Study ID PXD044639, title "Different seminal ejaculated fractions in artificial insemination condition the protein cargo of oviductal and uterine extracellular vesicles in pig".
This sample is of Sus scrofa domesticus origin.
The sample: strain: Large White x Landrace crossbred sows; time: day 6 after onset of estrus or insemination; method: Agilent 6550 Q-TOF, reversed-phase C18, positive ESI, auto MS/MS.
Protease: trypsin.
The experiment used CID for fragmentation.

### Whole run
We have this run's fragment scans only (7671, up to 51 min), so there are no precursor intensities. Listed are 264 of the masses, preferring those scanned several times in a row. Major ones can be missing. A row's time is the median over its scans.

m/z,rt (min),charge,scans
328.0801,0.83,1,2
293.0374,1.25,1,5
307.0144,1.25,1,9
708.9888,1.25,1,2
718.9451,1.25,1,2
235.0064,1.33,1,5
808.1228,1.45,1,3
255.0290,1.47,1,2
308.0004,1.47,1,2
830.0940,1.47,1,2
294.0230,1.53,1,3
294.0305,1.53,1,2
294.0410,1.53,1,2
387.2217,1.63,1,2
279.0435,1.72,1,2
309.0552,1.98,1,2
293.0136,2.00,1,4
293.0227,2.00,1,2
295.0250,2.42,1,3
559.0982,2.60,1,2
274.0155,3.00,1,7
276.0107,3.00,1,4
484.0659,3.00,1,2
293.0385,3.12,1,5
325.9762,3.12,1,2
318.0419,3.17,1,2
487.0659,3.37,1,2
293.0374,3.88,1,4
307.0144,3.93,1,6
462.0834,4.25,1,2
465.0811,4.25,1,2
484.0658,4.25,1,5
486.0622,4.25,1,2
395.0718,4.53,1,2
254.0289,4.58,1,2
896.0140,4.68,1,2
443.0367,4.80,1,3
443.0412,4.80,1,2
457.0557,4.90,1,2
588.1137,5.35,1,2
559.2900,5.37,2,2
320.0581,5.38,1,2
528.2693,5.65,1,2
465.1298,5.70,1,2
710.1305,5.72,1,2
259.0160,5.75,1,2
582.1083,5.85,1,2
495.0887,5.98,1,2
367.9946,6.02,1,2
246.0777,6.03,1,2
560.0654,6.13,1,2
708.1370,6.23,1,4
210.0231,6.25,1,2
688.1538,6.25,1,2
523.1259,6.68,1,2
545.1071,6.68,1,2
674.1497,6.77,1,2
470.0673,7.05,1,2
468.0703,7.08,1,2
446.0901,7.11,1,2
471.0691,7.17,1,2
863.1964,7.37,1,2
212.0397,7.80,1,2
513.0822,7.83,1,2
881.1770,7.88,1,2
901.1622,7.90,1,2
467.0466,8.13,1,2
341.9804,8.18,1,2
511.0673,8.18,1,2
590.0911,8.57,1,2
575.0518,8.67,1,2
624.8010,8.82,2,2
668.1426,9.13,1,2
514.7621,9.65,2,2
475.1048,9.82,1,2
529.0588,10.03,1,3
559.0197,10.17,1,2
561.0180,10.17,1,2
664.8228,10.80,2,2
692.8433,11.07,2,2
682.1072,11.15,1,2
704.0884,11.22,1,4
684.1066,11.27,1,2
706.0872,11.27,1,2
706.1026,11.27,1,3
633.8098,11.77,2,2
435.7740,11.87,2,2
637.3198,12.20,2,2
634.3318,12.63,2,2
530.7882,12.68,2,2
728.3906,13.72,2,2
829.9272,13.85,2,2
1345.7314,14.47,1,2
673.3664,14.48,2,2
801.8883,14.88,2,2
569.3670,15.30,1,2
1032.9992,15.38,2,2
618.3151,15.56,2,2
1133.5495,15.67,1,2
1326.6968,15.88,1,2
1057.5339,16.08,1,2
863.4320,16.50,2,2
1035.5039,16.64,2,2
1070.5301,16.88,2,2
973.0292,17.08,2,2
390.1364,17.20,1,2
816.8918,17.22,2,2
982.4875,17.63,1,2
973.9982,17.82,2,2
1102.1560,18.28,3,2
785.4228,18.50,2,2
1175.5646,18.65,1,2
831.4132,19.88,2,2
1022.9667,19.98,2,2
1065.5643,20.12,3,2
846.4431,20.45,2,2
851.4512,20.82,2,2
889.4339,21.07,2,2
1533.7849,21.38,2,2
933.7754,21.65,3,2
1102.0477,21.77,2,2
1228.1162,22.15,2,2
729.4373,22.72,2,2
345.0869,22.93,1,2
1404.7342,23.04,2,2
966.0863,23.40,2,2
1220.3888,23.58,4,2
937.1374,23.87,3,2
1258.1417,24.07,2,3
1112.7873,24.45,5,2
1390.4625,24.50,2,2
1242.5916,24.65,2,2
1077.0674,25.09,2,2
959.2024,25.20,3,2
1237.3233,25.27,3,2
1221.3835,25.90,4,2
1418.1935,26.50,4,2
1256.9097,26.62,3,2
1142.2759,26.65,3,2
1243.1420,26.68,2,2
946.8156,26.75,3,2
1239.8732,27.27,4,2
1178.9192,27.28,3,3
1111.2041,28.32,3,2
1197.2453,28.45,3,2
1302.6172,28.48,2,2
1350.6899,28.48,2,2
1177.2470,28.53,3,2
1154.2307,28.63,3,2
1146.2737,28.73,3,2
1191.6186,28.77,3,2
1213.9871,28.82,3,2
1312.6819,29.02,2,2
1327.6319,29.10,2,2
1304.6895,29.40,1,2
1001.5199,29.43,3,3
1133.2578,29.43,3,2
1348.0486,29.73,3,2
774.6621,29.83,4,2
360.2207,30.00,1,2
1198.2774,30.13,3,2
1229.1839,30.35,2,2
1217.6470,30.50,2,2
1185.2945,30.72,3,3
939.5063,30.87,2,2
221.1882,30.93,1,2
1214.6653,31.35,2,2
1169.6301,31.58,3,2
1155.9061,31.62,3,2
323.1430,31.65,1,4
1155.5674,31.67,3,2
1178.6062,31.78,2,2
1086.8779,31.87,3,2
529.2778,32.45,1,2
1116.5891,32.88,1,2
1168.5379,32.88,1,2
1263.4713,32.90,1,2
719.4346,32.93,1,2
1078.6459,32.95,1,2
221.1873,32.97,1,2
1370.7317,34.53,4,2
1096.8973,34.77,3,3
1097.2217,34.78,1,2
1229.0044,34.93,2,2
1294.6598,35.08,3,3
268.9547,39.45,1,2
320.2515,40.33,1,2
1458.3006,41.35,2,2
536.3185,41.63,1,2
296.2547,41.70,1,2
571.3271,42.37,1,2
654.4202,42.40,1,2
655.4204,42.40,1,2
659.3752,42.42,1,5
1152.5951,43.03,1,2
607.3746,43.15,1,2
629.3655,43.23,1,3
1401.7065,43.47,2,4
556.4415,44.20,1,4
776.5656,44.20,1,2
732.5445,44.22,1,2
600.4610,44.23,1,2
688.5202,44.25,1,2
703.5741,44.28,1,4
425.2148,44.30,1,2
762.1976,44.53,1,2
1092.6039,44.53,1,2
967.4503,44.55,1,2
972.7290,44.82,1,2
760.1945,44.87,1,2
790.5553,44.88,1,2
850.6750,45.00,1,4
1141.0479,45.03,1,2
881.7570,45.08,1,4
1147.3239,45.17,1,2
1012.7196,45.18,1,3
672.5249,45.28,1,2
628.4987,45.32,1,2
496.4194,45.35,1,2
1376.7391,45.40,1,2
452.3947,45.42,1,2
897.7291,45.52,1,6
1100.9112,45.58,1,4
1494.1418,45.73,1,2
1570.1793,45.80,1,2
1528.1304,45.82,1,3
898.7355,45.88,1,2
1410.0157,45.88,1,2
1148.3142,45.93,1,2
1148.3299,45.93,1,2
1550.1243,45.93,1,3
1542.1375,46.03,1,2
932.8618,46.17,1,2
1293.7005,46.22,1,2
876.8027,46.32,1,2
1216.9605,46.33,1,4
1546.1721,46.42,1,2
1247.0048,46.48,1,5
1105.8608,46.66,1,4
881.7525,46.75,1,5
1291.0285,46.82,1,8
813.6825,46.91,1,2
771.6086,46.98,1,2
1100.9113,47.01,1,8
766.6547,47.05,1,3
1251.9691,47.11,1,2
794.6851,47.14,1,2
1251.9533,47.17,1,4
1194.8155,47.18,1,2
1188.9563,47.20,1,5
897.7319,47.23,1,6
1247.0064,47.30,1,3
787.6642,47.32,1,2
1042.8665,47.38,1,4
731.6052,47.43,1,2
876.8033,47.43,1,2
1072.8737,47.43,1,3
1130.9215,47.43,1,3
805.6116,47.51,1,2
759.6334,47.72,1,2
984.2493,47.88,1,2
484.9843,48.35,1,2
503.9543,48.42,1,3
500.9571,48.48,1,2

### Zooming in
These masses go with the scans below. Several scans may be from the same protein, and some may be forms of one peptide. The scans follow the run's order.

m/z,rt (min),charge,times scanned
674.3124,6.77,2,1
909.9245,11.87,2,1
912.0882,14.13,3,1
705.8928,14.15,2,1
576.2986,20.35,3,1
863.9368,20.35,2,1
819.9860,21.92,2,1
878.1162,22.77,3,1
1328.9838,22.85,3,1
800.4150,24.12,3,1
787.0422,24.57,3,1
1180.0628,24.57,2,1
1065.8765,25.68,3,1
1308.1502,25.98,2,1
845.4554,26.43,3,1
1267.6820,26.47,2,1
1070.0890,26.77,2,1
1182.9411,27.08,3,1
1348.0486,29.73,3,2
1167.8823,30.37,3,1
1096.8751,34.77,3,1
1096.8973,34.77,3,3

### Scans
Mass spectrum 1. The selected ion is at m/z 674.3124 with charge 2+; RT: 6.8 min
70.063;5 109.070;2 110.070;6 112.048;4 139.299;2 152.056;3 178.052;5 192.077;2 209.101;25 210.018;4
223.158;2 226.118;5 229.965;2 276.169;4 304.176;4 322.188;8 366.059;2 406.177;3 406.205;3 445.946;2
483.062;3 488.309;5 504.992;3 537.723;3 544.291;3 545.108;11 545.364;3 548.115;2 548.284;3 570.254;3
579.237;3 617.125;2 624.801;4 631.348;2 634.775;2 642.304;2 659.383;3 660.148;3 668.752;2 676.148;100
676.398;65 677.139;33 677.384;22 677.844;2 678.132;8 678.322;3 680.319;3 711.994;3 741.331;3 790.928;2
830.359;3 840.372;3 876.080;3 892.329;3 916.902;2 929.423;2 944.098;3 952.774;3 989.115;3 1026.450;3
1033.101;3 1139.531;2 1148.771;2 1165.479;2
Interpretation: AHIDAYEANSTR (90%)
Annotated peaks:
H immonium: 110.07
b2: 209.10
y2: 276.17
b3-H2O: 304.18
b3: 322.19
y5: 548.28
y7: 840.37
y9: 1026.45
y10: 1139.53

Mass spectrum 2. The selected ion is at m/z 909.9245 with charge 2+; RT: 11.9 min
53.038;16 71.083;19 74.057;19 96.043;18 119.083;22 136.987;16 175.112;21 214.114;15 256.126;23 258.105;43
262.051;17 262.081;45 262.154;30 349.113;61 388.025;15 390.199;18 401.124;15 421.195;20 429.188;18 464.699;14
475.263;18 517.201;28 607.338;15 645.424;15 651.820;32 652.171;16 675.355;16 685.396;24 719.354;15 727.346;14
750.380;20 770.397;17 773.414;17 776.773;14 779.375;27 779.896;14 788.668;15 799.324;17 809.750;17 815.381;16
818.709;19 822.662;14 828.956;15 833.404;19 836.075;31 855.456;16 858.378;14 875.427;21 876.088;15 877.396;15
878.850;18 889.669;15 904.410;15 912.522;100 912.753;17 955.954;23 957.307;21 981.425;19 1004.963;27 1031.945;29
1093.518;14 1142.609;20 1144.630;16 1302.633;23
Interpretation: TC[Carbamidomethyl]SPAPLSQASTDLENK (90%)
Annotated peaks:
b2: 262.08
b3: 349.11
y3: 390.20
b5: 517.20
y12++: 651.82
y6: 719.35
b7: 727.35
y15++: 779.38
y12: 1302.63

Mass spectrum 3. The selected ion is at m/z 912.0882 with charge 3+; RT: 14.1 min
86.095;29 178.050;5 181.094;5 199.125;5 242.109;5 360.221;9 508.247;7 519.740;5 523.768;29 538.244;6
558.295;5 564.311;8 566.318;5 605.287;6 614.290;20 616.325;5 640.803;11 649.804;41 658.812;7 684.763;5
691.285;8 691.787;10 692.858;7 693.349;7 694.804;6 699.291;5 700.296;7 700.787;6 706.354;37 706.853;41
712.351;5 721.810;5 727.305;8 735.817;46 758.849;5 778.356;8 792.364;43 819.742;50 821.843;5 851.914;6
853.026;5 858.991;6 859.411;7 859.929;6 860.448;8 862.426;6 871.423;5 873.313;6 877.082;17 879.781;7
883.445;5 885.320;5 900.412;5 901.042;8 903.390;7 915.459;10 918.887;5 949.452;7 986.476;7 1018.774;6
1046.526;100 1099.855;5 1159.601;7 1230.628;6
Interpretation: unassigned

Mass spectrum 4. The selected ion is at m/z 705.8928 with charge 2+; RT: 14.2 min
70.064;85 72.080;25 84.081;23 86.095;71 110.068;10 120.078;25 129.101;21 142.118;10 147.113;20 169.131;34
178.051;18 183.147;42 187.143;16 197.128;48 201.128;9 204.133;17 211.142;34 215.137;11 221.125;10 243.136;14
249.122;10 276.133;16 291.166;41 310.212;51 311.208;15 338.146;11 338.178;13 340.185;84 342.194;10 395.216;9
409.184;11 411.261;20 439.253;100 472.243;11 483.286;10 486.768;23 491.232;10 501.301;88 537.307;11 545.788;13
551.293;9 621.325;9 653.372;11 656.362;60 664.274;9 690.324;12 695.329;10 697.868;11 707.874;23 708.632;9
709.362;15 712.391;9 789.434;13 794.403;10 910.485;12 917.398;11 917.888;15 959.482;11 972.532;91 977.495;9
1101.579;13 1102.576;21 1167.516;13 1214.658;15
Interpretation: VPLEPSTSVPLSGK (99%)
Annotated peaks:
P immonium: 70.06
V immonium: 72.08
K-NH3 immonium: 84.08
L/I immonium: 86.10
y1-H2O: 129.10
y1: 147.11
a2: 169.13
PL-CO internal: 183.15
b2: 197.13
y2: 204.13
PL internal: 211.14
LE-CO internal: 215.14
LE internal: 243.14
y3: 291.17
b3: 310.21
PLE internal: 340.19
a4: 411.26
b4: 439.25
y5-H2O: 483.29
y10++: 486.77
y5: 501.30
y11++: 551.29
y13++: 656.36
b9: 910.49
y10: 972.53
y11: 1101.58
y12: 1214.66

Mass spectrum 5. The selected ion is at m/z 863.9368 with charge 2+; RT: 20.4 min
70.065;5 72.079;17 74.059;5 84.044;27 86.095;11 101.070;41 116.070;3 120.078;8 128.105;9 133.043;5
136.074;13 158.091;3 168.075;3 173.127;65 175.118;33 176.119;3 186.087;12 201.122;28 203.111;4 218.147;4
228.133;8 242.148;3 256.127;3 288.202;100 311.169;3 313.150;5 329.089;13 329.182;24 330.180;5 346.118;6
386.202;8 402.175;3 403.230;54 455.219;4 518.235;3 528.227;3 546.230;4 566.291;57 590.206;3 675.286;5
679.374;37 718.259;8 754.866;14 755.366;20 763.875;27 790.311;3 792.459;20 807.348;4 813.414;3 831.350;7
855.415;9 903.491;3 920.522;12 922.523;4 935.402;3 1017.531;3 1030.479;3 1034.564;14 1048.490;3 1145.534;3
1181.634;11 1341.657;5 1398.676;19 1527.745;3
Interpretation: TVQGC[Carbamidomethyl]FNQLLYDIR (99%)
Annotated peaks:
V immonium: 72.08
a1: 74.06
Q-NH3 immonium: 84.04
L/I immonium: 86.10
Q immonium: 101.07
F immonium: 120.08
C(cam) immonium: 133.04
Y immonium: 136.07
y1-NH3: 158.09
a2: 173.13
y1: 175.12
y1 M+1: 176.12
QG internal: 186.09
b2: 201.12
VQ internal: 228.13
QL internal: 242.15
y2: 288.20
b3-H2O: 311.17
b3: 329.18
QGC[Carbamidomethyl] internal: 346.12
b4: 386.20
y3: 403.23
a5: 518.24
b5-H2O: 528.23
b5: 546.23
y4: 566.29
b6-H2O: 675.29
y5: 679.37
y12-H2O++: 754.87
y12-NH3++: 755.37
y12++: 763.88
b7-NH3: 790.31
y6: 792.46
b7: 807.35
y13++: 813.41
prec-NH3++: 855.42
y7-NH3: 903.49
y7: 920.52
b8: 935.40
y8-NH3: 1017.53
b9-H2O: 1030.48
y8: 1034.56
b9: 1048.49
y9: 1181.63
y10: 1341.66
y11: 1398.68

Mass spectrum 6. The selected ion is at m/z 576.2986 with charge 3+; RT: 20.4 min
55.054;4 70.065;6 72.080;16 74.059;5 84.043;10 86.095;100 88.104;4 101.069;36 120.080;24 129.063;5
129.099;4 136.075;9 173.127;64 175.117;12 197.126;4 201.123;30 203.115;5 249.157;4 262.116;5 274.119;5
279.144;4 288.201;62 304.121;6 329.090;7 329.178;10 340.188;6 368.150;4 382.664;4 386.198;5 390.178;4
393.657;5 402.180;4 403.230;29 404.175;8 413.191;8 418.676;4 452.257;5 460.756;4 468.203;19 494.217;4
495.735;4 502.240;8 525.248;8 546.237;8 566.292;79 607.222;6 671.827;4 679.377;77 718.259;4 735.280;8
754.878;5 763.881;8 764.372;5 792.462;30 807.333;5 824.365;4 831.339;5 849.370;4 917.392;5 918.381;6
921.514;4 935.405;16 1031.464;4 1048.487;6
Same neutral mass as scan 5, at another charge and at about the same time. Shared peaks include that scan's b9, y1, y2, y3, y4, y5, y6 and y12++.
Interpretation: TVQGC[Carbamidomethyl]FNQLLYDIR (99%)
Annotated peaks:
V immonium: 72.08
a1: 74.06
Q-NH3 immonium: 84.04
L/I immonium: 86.10
Q immonium: 101.07
F immonium: 120.08
Y immonium: 136.08
a2: 173.13
y1: 175.12
b2: 201.12
FN internal: 262.12
y2: 288.20
b3: 329.18
y5++: 340.19
b4: 386.20
FNQ internal: 390.18
y3: 403.23
y7-NH3++: 452.26
y7++: 460.76
b5: 546.24
y4: 566.29
y5: 679.38
y12-H2O++: 754.88
y12++: 763.88
y6: 792.46
b7: 807.33
b8-H2O: 917.39
b8-NH3: 918.38
b8: 935.41
b9-NH3: 1031.46
b9: 1048.49

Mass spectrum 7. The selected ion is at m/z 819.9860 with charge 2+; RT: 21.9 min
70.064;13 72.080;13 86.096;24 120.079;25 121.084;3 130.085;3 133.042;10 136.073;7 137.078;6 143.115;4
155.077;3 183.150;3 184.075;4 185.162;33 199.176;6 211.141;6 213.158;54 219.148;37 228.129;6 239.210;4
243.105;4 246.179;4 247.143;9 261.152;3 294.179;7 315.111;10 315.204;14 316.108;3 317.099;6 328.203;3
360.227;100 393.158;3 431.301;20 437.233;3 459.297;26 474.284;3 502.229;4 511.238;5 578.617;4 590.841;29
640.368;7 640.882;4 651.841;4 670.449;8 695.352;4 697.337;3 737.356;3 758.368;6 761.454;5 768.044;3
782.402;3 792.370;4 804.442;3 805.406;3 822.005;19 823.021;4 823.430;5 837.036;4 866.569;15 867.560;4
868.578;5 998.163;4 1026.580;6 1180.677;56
Interpretation: IVFVPGC[Carbamidomethyl]PVPLTIVK (90%)
Annotated peaks:
P immonium: 70.06
V immonium: 72.08
L/I immonium: 86.10
F immonium: 120.08
F immonium M+1: 121.08
y1-NH3: 130.09
C(cam) immonium: 133.04
a2: 185.16
b2: 213.16
VF-CO internal: 219.15
y2: 246.18
VF internal: 247.14
PVP internal: 294.18
PGC[Carbamidomethyl] internal: 315.11
b3: 360.23
a4: 431.30
b4: 459.30
y11++: 590.84
y12++: 640.37
y6: 670.45
y8: 866.57
y11: 1180.68

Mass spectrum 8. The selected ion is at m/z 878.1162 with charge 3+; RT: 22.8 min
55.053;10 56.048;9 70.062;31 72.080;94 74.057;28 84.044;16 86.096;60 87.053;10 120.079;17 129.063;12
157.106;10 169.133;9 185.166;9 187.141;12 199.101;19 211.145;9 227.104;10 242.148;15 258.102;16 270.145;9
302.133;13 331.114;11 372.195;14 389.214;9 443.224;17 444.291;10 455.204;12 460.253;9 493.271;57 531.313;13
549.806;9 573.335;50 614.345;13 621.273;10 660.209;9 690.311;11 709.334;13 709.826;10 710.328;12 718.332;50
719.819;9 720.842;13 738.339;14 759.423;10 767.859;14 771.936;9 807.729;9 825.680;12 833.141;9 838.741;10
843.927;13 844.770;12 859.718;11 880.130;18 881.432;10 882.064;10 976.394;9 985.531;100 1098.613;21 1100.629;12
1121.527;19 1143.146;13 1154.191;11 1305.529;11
Interpretation: QLFALSC[Carbamidomethyl]TAEEQGVLPEDLSGVIR (90%)
Annotated peaks:
P immonium: 70.06
V immonium: 72.08
E-H2O immonium: 84.04
L/I immonium: 86.10
F immonium: 120.08
y1-H2O: 157.11
b2: 242.15
TAE internal: 302.13
b3-NH3: 372.20
b3: 389.21
b4-NH3: 443.22
y4: 444.29
b4: 460.25
y9++: 493.27
y5: 531.31
y10++: 549.81
b5: 573.34
y7: 759.42
y9: 985.53
y10: 1098.61
b10: 1121.53

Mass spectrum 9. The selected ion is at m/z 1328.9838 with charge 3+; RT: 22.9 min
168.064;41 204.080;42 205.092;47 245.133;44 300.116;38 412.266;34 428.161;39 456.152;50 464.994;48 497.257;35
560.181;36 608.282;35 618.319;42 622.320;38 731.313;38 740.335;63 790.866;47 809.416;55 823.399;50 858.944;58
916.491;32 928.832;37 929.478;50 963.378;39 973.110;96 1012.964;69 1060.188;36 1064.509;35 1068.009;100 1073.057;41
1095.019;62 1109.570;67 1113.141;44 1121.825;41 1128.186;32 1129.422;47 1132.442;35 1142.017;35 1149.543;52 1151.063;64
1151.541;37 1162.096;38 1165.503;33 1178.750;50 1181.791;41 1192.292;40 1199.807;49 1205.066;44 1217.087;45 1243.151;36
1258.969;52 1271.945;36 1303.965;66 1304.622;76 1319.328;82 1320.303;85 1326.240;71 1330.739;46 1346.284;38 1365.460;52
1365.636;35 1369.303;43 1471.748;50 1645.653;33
Interpretation: MLVVLLQGTREEDDVVSEDLVHQDVQDLYEAGELK (60%) or other (40%)
Annotated peaks:
b2: 245.13
y7: 809.42
b21-H2O++: 1162.10

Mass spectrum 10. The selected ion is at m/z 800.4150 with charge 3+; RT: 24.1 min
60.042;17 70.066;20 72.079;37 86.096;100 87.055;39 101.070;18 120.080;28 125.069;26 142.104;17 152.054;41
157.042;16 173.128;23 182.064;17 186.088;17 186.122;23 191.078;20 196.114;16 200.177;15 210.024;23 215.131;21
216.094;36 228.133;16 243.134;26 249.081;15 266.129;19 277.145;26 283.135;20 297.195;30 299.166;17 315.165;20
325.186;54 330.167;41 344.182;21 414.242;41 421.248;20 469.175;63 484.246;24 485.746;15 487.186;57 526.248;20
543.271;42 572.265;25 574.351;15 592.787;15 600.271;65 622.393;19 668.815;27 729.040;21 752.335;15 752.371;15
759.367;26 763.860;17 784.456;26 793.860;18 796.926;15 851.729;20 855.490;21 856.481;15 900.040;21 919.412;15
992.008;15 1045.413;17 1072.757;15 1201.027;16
Interpretation: SLNVEPDGTGLTC[Carbamidomethyl]SLAPNIISQL (60%) or other (40%)
Annotated peaks:
P immonium: 70.07
V immonium: 72.08
L/I immonium: 86.10
N immonium: 87.06
Q immonium: 101.07
a2: 173.13
y2-NH3: 243.13
b3: 315.17
PNI internal: 325.19
y3-NH3: 330.17
b4: 414.24
b5-NH3: 526.25
b5: 543.27
y7: 784.46
y8: 855.49

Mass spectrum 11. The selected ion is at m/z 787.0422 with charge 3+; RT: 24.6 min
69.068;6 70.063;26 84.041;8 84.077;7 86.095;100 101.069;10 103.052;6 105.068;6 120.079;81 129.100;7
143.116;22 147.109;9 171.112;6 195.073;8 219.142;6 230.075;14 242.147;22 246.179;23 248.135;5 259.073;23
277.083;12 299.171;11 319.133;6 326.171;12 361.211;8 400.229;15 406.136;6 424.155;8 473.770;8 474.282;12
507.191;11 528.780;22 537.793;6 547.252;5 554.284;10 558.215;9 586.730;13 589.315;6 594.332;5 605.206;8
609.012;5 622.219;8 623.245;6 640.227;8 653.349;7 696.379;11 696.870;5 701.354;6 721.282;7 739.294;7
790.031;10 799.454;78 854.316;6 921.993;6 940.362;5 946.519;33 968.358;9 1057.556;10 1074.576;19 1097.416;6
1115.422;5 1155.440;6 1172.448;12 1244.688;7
Interpretation: EM[Oxidation]FTDVDNFGIQFPLDLDVK (99%)
Annotated peaks:
P immonium: 70.06
L/I immonium: 86.10
Q immonium: 101.07
F immonium: 120.08
y1-H2O: 129.10
GI-CO internal: 143.12
y1: 147.11
GI internal: 171.11
DN internal: 230.08
IQ internal: 242.15
y2: 246.18
b2-H2O: 259.07
b2: 277.08
GIQ internal: 299.17
PLD internal: 326.17
y3: 361.21
y7++: 400.23
b3-H2O: 406.14
b3: 424.16
y8++: 473.77
y4: 474.28
b4-H2O: 507.19
y9-H2O++: 528.78
y9++: 537.79
y5: 589.32
y10++: 594.33
b5-H2O: 622.22
b5: 640.23
PLDLDV internal: 653.35
y12++: 696.38
b6-H2O: 721.28
b6: 739.29
y7: 799.45
b7: 854.32
a8: 940.36
y8: 946.52
b8: 968.36
y9-NH3: 1057.56
y9: 1074.58
b9-H2O: 1097.42
b9: 1115.42
b10-NH3: 1155.44
b10: 1172.45
y11: 1244.69

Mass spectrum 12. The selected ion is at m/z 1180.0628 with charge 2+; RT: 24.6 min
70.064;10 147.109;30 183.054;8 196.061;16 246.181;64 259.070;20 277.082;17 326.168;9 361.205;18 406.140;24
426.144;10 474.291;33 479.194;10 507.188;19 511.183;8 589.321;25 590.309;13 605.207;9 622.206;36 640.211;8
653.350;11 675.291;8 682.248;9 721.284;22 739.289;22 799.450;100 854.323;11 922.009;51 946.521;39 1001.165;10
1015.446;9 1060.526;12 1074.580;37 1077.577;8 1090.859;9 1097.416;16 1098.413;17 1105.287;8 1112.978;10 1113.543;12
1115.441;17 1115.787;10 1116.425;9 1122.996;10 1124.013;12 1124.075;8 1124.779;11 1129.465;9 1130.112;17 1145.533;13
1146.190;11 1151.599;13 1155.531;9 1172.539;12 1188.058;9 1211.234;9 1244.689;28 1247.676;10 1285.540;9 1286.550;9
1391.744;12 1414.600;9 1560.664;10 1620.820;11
The same neutral mass as scan 11, in a different charge state and at about the same time. Shared peaks include that scan's y2, y3, y4, y5, y7, y8, y9 and y11.
Interpretation: EM[Oxidation]FTDVDNFGIQFPLDLDVK (99%)
Annotated peaks:
P immonium: 70.06
y2: 246.18
b2-H2O: 259.07
b2: 277.08
PLD internal: 326.17
y3: 361.21
b3-H2O: 406.14
y4: 474.29
b4-H2O: 507.19
M[Oxidation]FTD internal: 511.18
y5: 589.32
b5-H2O: 622.21
PLDLDV internal: 653.35
b6-H2O: 721.28
b6: 739.29
y7: 799.45
b7: 854.32
y8: 946.52
y9: 1074.58
b9-H2O: 1097.42
b9-NH3: 1098.41
b9: 1115.44
y11: 1244.69
b11: 1285.54
b11 M+1: 1286.55
y12: 1391.74
b13: 1560.66
y14: 1620.82

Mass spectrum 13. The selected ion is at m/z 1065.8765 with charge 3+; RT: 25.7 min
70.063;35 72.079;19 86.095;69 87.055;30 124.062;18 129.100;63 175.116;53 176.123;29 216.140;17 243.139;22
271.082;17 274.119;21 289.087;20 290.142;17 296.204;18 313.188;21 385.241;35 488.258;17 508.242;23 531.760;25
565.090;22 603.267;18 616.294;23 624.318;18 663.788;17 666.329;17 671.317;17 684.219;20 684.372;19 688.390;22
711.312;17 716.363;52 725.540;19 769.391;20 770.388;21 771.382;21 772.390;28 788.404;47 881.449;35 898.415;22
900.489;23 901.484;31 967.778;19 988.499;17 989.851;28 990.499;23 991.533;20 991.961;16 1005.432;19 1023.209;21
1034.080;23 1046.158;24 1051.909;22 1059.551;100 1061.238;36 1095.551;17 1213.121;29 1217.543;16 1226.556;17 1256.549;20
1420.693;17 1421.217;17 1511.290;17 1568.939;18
Interpretation: EVKGDLENAFLN[Deamidated]LVQC[Carbamidomethyl]IQNKPLYFADR (50%) or EVKGDLENAFLNLVQ[Deamidated]C[Carbamidomethyl]IQNKPLYFADR (10%) or EVKGDLENAFLNLVQC[Carbamidomethyl]IQN[Deamidated]KPLYFADR (10%) or EVKGDLENAFLNLVQC[Carbamidomethyl]IQ[Deamidated]NKPLYFADR (10%) or other (20%)
The doubt is over which residue is modified.
Annotated peaks, taking the likeliest candidate:
P immonium: 70.06
V immonium: 72.08
L/I immonium: 86.10
N immonium: 87.06
y1: 175.12
y2: 290.14
y4: 508.24
b12++: 666.33
y5: 671.32
b7: 771.38
b14++: 772.39
y7: 881.45
y16++: 990.50
y8-H2O: 991.53
y20++: 1213.12

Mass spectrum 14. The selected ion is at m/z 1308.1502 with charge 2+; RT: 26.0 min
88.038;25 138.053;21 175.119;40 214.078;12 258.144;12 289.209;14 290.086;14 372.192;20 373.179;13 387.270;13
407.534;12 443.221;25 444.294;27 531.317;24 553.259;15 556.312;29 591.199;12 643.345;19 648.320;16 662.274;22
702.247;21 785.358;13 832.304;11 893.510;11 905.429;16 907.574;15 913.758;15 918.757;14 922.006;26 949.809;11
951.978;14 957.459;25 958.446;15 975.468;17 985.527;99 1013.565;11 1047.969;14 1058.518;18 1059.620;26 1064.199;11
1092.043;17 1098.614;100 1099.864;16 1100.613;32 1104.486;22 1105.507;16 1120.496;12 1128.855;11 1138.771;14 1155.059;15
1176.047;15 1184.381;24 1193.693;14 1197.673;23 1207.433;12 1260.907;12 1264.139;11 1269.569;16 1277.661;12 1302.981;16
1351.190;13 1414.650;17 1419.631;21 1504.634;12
Relative to scan 8, this peptide measures about 17.04 Da lighter. Recurring here: that scan's y4, y5, y9 and y10. Shifted by that mass: scan 8's b4 to 443.22, b10 to 1104.49.
Interpretation: [Gln->pyro-Glu]-QLFALSC[Carbamidomethyl]TAEEQGVLPEDLSGVIR (99%)
Annotated peaks:
D immonium: 88.04
y1: 175.12
LSG internal: 258.14
b3: 372.19
y3: 387.27
b4: 443.22
y4: 444.29
y5: 531.32
b5: 556.31
b6: 643.35
b7-H2O: 785.36
b9-H2O: 957.46
b9-NH3: 958.45
b9: 975.47
y9: 985.53
y10: 1098.61
b10: 1104.49
y11: 1197.67

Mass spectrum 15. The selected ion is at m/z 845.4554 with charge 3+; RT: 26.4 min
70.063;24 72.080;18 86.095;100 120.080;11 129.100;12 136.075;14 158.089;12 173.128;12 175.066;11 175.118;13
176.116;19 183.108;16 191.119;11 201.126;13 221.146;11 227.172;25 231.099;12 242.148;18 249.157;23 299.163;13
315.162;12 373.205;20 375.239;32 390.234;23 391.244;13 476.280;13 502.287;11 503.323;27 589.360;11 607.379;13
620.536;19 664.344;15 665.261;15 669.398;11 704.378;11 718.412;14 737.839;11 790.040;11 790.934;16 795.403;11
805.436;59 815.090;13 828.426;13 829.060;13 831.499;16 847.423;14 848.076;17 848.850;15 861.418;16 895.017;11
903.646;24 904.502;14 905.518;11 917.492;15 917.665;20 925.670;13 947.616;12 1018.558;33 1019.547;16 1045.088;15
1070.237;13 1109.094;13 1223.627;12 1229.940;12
Interpretation: IIYLSQLLQEDSLNVTDLTSLR (99%)
Annotated peaks:
V immonium: 72.08
L/I immonium: 86.10
Y immonium: 136.08
y1: 175.12
b2: 227.17
SLN internal: 315.16
y3: 375.24
b3: 390.23
y4: 476.28
b4: 503.32
y5: 589.36
b6: 718.41
y7: 805.44
b7: 831.50
y8: 904.50
y9: 1018.56

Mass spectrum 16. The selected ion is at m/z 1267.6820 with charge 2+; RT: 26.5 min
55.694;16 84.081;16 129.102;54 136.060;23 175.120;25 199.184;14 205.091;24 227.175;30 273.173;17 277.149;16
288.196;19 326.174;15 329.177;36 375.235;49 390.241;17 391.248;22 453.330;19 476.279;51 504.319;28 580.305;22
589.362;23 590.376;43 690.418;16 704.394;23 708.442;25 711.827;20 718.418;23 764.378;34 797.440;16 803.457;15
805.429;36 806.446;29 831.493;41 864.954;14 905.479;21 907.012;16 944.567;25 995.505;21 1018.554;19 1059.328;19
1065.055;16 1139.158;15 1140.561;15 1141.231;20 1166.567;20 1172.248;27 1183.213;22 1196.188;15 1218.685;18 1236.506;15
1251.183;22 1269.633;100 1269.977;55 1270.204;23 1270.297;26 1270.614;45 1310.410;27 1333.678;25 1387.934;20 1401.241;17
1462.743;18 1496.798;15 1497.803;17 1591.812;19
The same neutral mass as scan 15, in a different charge state and at about the same time. Shared peaks include scan 15's b6, b7, y1, y3, y4, y5, y7 and y9.
Interpretation: IIYLSQLLQEDSLNVTDLTSLR (99%)
Annotated peaks:
y1: 175.12
a2: 199.18
b2: 227.18
y3: 375.24
b3: 390.24
y4: 476.28
y5: 589.36
a6: 690.42
y6: 704.39
b6: 718.42
y7: 805.43
b7: 831.49
b8: 944.57
y9: 1018.55
y11: 1218.69
y12: 1333.68
y13: 1462.74

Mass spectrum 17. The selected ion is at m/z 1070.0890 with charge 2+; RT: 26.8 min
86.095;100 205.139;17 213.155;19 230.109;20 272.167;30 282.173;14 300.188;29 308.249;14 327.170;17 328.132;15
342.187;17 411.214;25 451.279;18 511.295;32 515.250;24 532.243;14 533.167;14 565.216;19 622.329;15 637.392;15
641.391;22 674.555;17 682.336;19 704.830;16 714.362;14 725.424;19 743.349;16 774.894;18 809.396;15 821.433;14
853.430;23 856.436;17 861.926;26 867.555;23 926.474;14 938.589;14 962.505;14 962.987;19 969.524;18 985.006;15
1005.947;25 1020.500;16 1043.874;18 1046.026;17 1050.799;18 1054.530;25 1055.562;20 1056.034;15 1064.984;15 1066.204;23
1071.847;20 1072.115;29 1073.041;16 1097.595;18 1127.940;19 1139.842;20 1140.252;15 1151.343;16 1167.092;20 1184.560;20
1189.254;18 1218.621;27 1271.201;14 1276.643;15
Interpretation: SVLVELILAFQDSAAAHNLK (55%) or other (45%)
Annotated peaks:
L/I immonium: 86.10
b3: 300.19
y4: 511.30
b6: 641.39
b8: 867.56
y9: 926.47
b9: 938.59
y10: 1054.53
y11-NH3: 1184.56

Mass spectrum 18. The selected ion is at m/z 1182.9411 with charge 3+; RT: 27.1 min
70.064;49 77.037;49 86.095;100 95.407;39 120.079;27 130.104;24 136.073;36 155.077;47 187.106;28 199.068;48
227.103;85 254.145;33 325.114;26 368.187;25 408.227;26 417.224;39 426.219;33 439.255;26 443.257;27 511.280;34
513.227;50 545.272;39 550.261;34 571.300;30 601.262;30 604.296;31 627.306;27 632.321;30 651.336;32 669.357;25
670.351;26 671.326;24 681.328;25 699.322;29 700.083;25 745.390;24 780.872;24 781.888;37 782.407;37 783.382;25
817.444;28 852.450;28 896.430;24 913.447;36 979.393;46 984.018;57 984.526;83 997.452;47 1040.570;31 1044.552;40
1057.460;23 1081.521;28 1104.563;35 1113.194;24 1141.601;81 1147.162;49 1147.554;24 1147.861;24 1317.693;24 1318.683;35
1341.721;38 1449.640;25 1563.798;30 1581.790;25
Interpretation: GEGAGIDVTLPAGEVTLPGVSGDISLPEVALEGLEGK (60%) or other (40%)
Annotated peaks:
P immonium: 70.06
L/I immonium: 86.10
y2-NH3: 187.11
LPEV internal: 439.26
PGVSGD internal: 513.23
y11++: 571.30
y6: 632.32
b8-H2O: 681.33
b8: 699.32
b10: 913.45
y20++: 984.02
y20++ M+1: 984.53
y21++: 1040.57
y10: 1044.55
y11: 1141.60
y27++: 1317.69
y13: 1341.72

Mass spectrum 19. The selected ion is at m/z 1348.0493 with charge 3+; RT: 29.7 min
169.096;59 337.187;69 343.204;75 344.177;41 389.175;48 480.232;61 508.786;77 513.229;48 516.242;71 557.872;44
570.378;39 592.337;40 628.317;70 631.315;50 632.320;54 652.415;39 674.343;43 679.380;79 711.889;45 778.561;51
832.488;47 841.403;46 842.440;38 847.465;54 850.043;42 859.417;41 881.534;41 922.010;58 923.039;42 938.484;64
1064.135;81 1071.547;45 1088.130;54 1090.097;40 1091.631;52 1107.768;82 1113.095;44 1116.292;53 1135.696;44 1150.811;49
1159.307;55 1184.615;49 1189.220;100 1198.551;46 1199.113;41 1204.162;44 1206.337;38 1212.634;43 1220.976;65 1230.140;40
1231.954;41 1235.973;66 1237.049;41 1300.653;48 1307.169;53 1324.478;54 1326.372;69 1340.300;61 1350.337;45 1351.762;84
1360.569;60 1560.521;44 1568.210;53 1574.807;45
Interpretation: MRALVVDWLVQVHEYLGLAGDTLYLAVHLLDSYLR (60%) or M[Oxidation]TQQHLKPTGPVGRPPRC[Carbamidomethyl]AGSWPTTATKGVAVSVAGAPR as its M+1 isotope (10%) or other (30%)
Different peptides fit this precursor.
Annotated peaks, taking the likeliest candidate:
y8++: 508.79
b10++: 592.34

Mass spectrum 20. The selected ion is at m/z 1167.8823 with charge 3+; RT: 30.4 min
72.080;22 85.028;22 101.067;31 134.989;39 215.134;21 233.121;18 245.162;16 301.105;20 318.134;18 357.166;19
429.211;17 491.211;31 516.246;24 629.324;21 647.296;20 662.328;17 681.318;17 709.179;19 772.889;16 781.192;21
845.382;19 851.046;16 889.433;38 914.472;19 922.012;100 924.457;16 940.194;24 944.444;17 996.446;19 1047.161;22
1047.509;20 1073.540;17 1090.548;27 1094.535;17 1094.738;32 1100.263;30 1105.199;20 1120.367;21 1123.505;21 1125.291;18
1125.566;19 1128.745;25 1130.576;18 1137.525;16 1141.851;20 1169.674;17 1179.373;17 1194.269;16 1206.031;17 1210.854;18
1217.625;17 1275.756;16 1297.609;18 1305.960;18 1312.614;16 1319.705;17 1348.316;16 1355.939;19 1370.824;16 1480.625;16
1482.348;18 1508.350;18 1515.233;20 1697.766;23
Interpretation: SAAATNLSFLYYLENEFAQASSYADLAVNSDR (60%) or other (40%)
Annotated peaks:
V immonium: 72.08
y4: 491.21
b6: 516.25
b7: 629.32
y8: 889.43
y12: 1297.61
y16-NH3: 1697.77

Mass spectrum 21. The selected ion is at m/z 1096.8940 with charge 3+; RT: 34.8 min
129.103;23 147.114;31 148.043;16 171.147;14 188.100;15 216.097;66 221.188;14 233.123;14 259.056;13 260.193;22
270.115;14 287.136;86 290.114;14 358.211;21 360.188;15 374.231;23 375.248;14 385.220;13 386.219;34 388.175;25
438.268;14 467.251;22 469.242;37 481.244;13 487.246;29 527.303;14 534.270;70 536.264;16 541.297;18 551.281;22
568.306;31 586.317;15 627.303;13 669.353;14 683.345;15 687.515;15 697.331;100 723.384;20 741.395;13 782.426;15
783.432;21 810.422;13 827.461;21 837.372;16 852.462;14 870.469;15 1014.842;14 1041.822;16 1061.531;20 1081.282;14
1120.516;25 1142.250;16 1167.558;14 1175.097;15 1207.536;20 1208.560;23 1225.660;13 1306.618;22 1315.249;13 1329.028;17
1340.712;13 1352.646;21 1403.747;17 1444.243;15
Interpretation: TNAVTVGGVAAGIGGLELAAM[Oxidation]IVSM[Oxidation]YLYC[Carbamidomethyl]NLK (90%)
Annotated peaks:
y1-H2O: 129.10
y1: 147.11
a2: 188.10
b2: 216.10
y2: 260.19
b3: 287.14
AAM[Oxidation] internal: 290.11
b5-H2O: 469.24
b5: 487.25
y4: 534.27
b6-H2O: 568.31
b6: 586.32
b8-NH3: 683.35
y5: 697.33
y6: 810.42
b10-H2O: 852.46
b10: 870.47
y8: 1120.52
y9: 1207.54
b15: 1225.66
y10: 1306.62

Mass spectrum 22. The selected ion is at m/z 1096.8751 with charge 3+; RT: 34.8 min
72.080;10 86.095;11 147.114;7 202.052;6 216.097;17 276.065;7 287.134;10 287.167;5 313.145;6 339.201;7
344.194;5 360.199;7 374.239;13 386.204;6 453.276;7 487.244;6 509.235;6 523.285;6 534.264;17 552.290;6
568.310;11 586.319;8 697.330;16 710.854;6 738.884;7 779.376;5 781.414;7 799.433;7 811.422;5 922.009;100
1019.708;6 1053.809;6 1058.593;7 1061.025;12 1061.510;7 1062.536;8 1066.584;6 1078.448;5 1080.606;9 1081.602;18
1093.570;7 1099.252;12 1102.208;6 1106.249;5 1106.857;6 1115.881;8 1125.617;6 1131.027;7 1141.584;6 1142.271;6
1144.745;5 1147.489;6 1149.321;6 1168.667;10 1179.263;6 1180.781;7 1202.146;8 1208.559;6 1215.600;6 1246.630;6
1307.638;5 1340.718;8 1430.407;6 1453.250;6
Same precursor as scan 21 and at about the same time. Shared peaks include that scan's b2, b3, b5, b6, y1, y4 and y5.
Interpretation: TNAVTVGGVAAGIGGLELAAM[Oxidation]IVSM[Oxidation]YLYC[Carbamidomethyl]NLK (90%)
Annotated peaks:
V immonium: 72.08
L/I immonium: 86.10
y1: 147.11
b2: 216.10
b3: 287.13
y3: 374.24
b4: 386.20
b5: 487.24
y4: 534.26
b6-H2O: 568.31
b6: 586.32
y5: 697.33
b9-H2O: 781.41
b9: 799.43
y18++: 1061.03

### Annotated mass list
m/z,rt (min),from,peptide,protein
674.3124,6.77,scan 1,AHIDAYEANSTR,TRIM25
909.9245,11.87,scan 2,TC[Carbamidomethyl]SPAPLSQASTDLENK,TRIM25
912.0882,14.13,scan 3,unknown,-
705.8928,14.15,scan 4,VPLEPSTSVPLSGK,TRIM25
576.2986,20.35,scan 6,TVQGC[Carbamidomethyl]FNQLLYDIR,Tetraspanin-1 (A0A8D1JIX7)
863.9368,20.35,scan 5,TVQGC[Carbamidomethyl]FNQLLYDIR,Tetraspanin-1 (A0A8D1JIX7)
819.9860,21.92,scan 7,IVFVPGC[Carbamidomethyl]PVPLTIVK,RARS1
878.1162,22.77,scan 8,QLFALSC[Carbamidomethyl]TAEEQGVLPEDLSGVIR,GNAI2
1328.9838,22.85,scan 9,MLVVLLQGTREEDDVVSEDLVHQDVQDLYEAGELK (uncertain),"Annexin (A0A8D0RSK3), if the peptide is right"
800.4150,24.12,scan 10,SLNVEPDGTGLTC[Carbamidomethyl]SLAPNIISQL (uncertain),"PRDX5, if the peptide is right"
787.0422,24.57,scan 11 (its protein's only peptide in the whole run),EM[Oxidation]FTDVDNFGIQFPLDLDVK,PLSCR1 (rests on one peptide)
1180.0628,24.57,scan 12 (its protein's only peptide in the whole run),EM[Oxidation]FTDVDNFGIQFPLDLDVK,PLSCR1 (rests on one peptide)
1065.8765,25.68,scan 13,EVKGDLENAFLN[Deamidated]LVQC[Carbamidomethyl]IQNKPLYFADR (only a guess),"ANXA2, if the peptide is right"
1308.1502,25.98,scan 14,[Gln->pyro-Glu]-QLFALSC[Carbamidomethyl]TAEEQGVLPEDLSGVIR,GNAI2
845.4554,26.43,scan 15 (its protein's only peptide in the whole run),IIYLSQLLQEDSLNVTDLTSLR,PSME2 (rests on one peptide)
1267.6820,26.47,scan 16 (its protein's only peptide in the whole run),IIYLSQLLQEDSLNVTDLTSLR,PSME2 (rests on one peptide)
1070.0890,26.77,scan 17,SVLVELILAFQDSAAAHNLK (uncertain),"Mucin-1 (A0A8D1QS95), if the peptide is right"
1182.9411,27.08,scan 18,GEGAGIDVTLPAGEVTLPGVSGDISLPEVALEGLEGK (uncertain),"PDZ domain-containing protein (A0A8D1WNQ8), if the peptide is right"
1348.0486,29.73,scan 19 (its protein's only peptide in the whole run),MRALVVDWLVQVHEYLGLAGDTLYLAVHLLDSYLR (uncertain),"Cyclin P (A0A4X1SQP4), if the peptide is right (rests on one peptide)"
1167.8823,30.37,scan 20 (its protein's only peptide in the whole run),SAAATNLSFLYYLENEFAQASSYADLAVNSDR (uncertain),"Intraflagellar transport protein 88 homolog (A0A480YLN0), if the peptide is right (rests on one peptide)"
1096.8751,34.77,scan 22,TNAVTVGGVAAGIGGLELAAM[Oxidation]IVSM[Oxidation]YLYC[Carbamidomethyl]NLK,Tetraspanin-1 (A0A8D1JIX7)
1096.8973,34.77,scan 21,TNAVTVGGVAAGIGGLELAAM[Oxidation]IVSM[Oxidation]YLYC[Carbamidomethyl]NLK,Tetraspanin-1 (A0A8D1JIX7)

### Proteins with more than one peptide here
- Scans 1, 2 and 4: 3 peptides of E3 ubiquitin/ISG15 ligase TRIM25 (TRIM25, A0A8D0RB89). These scans cover residues 187-203, 252-263 and 428-441 of its 647 residues.
- Scans 5, 6, 21 and 22: 2 peptides of Tetraspanin-1 (A0A8D1JIX7). These scans cover residues 486-531 of its 531 residues.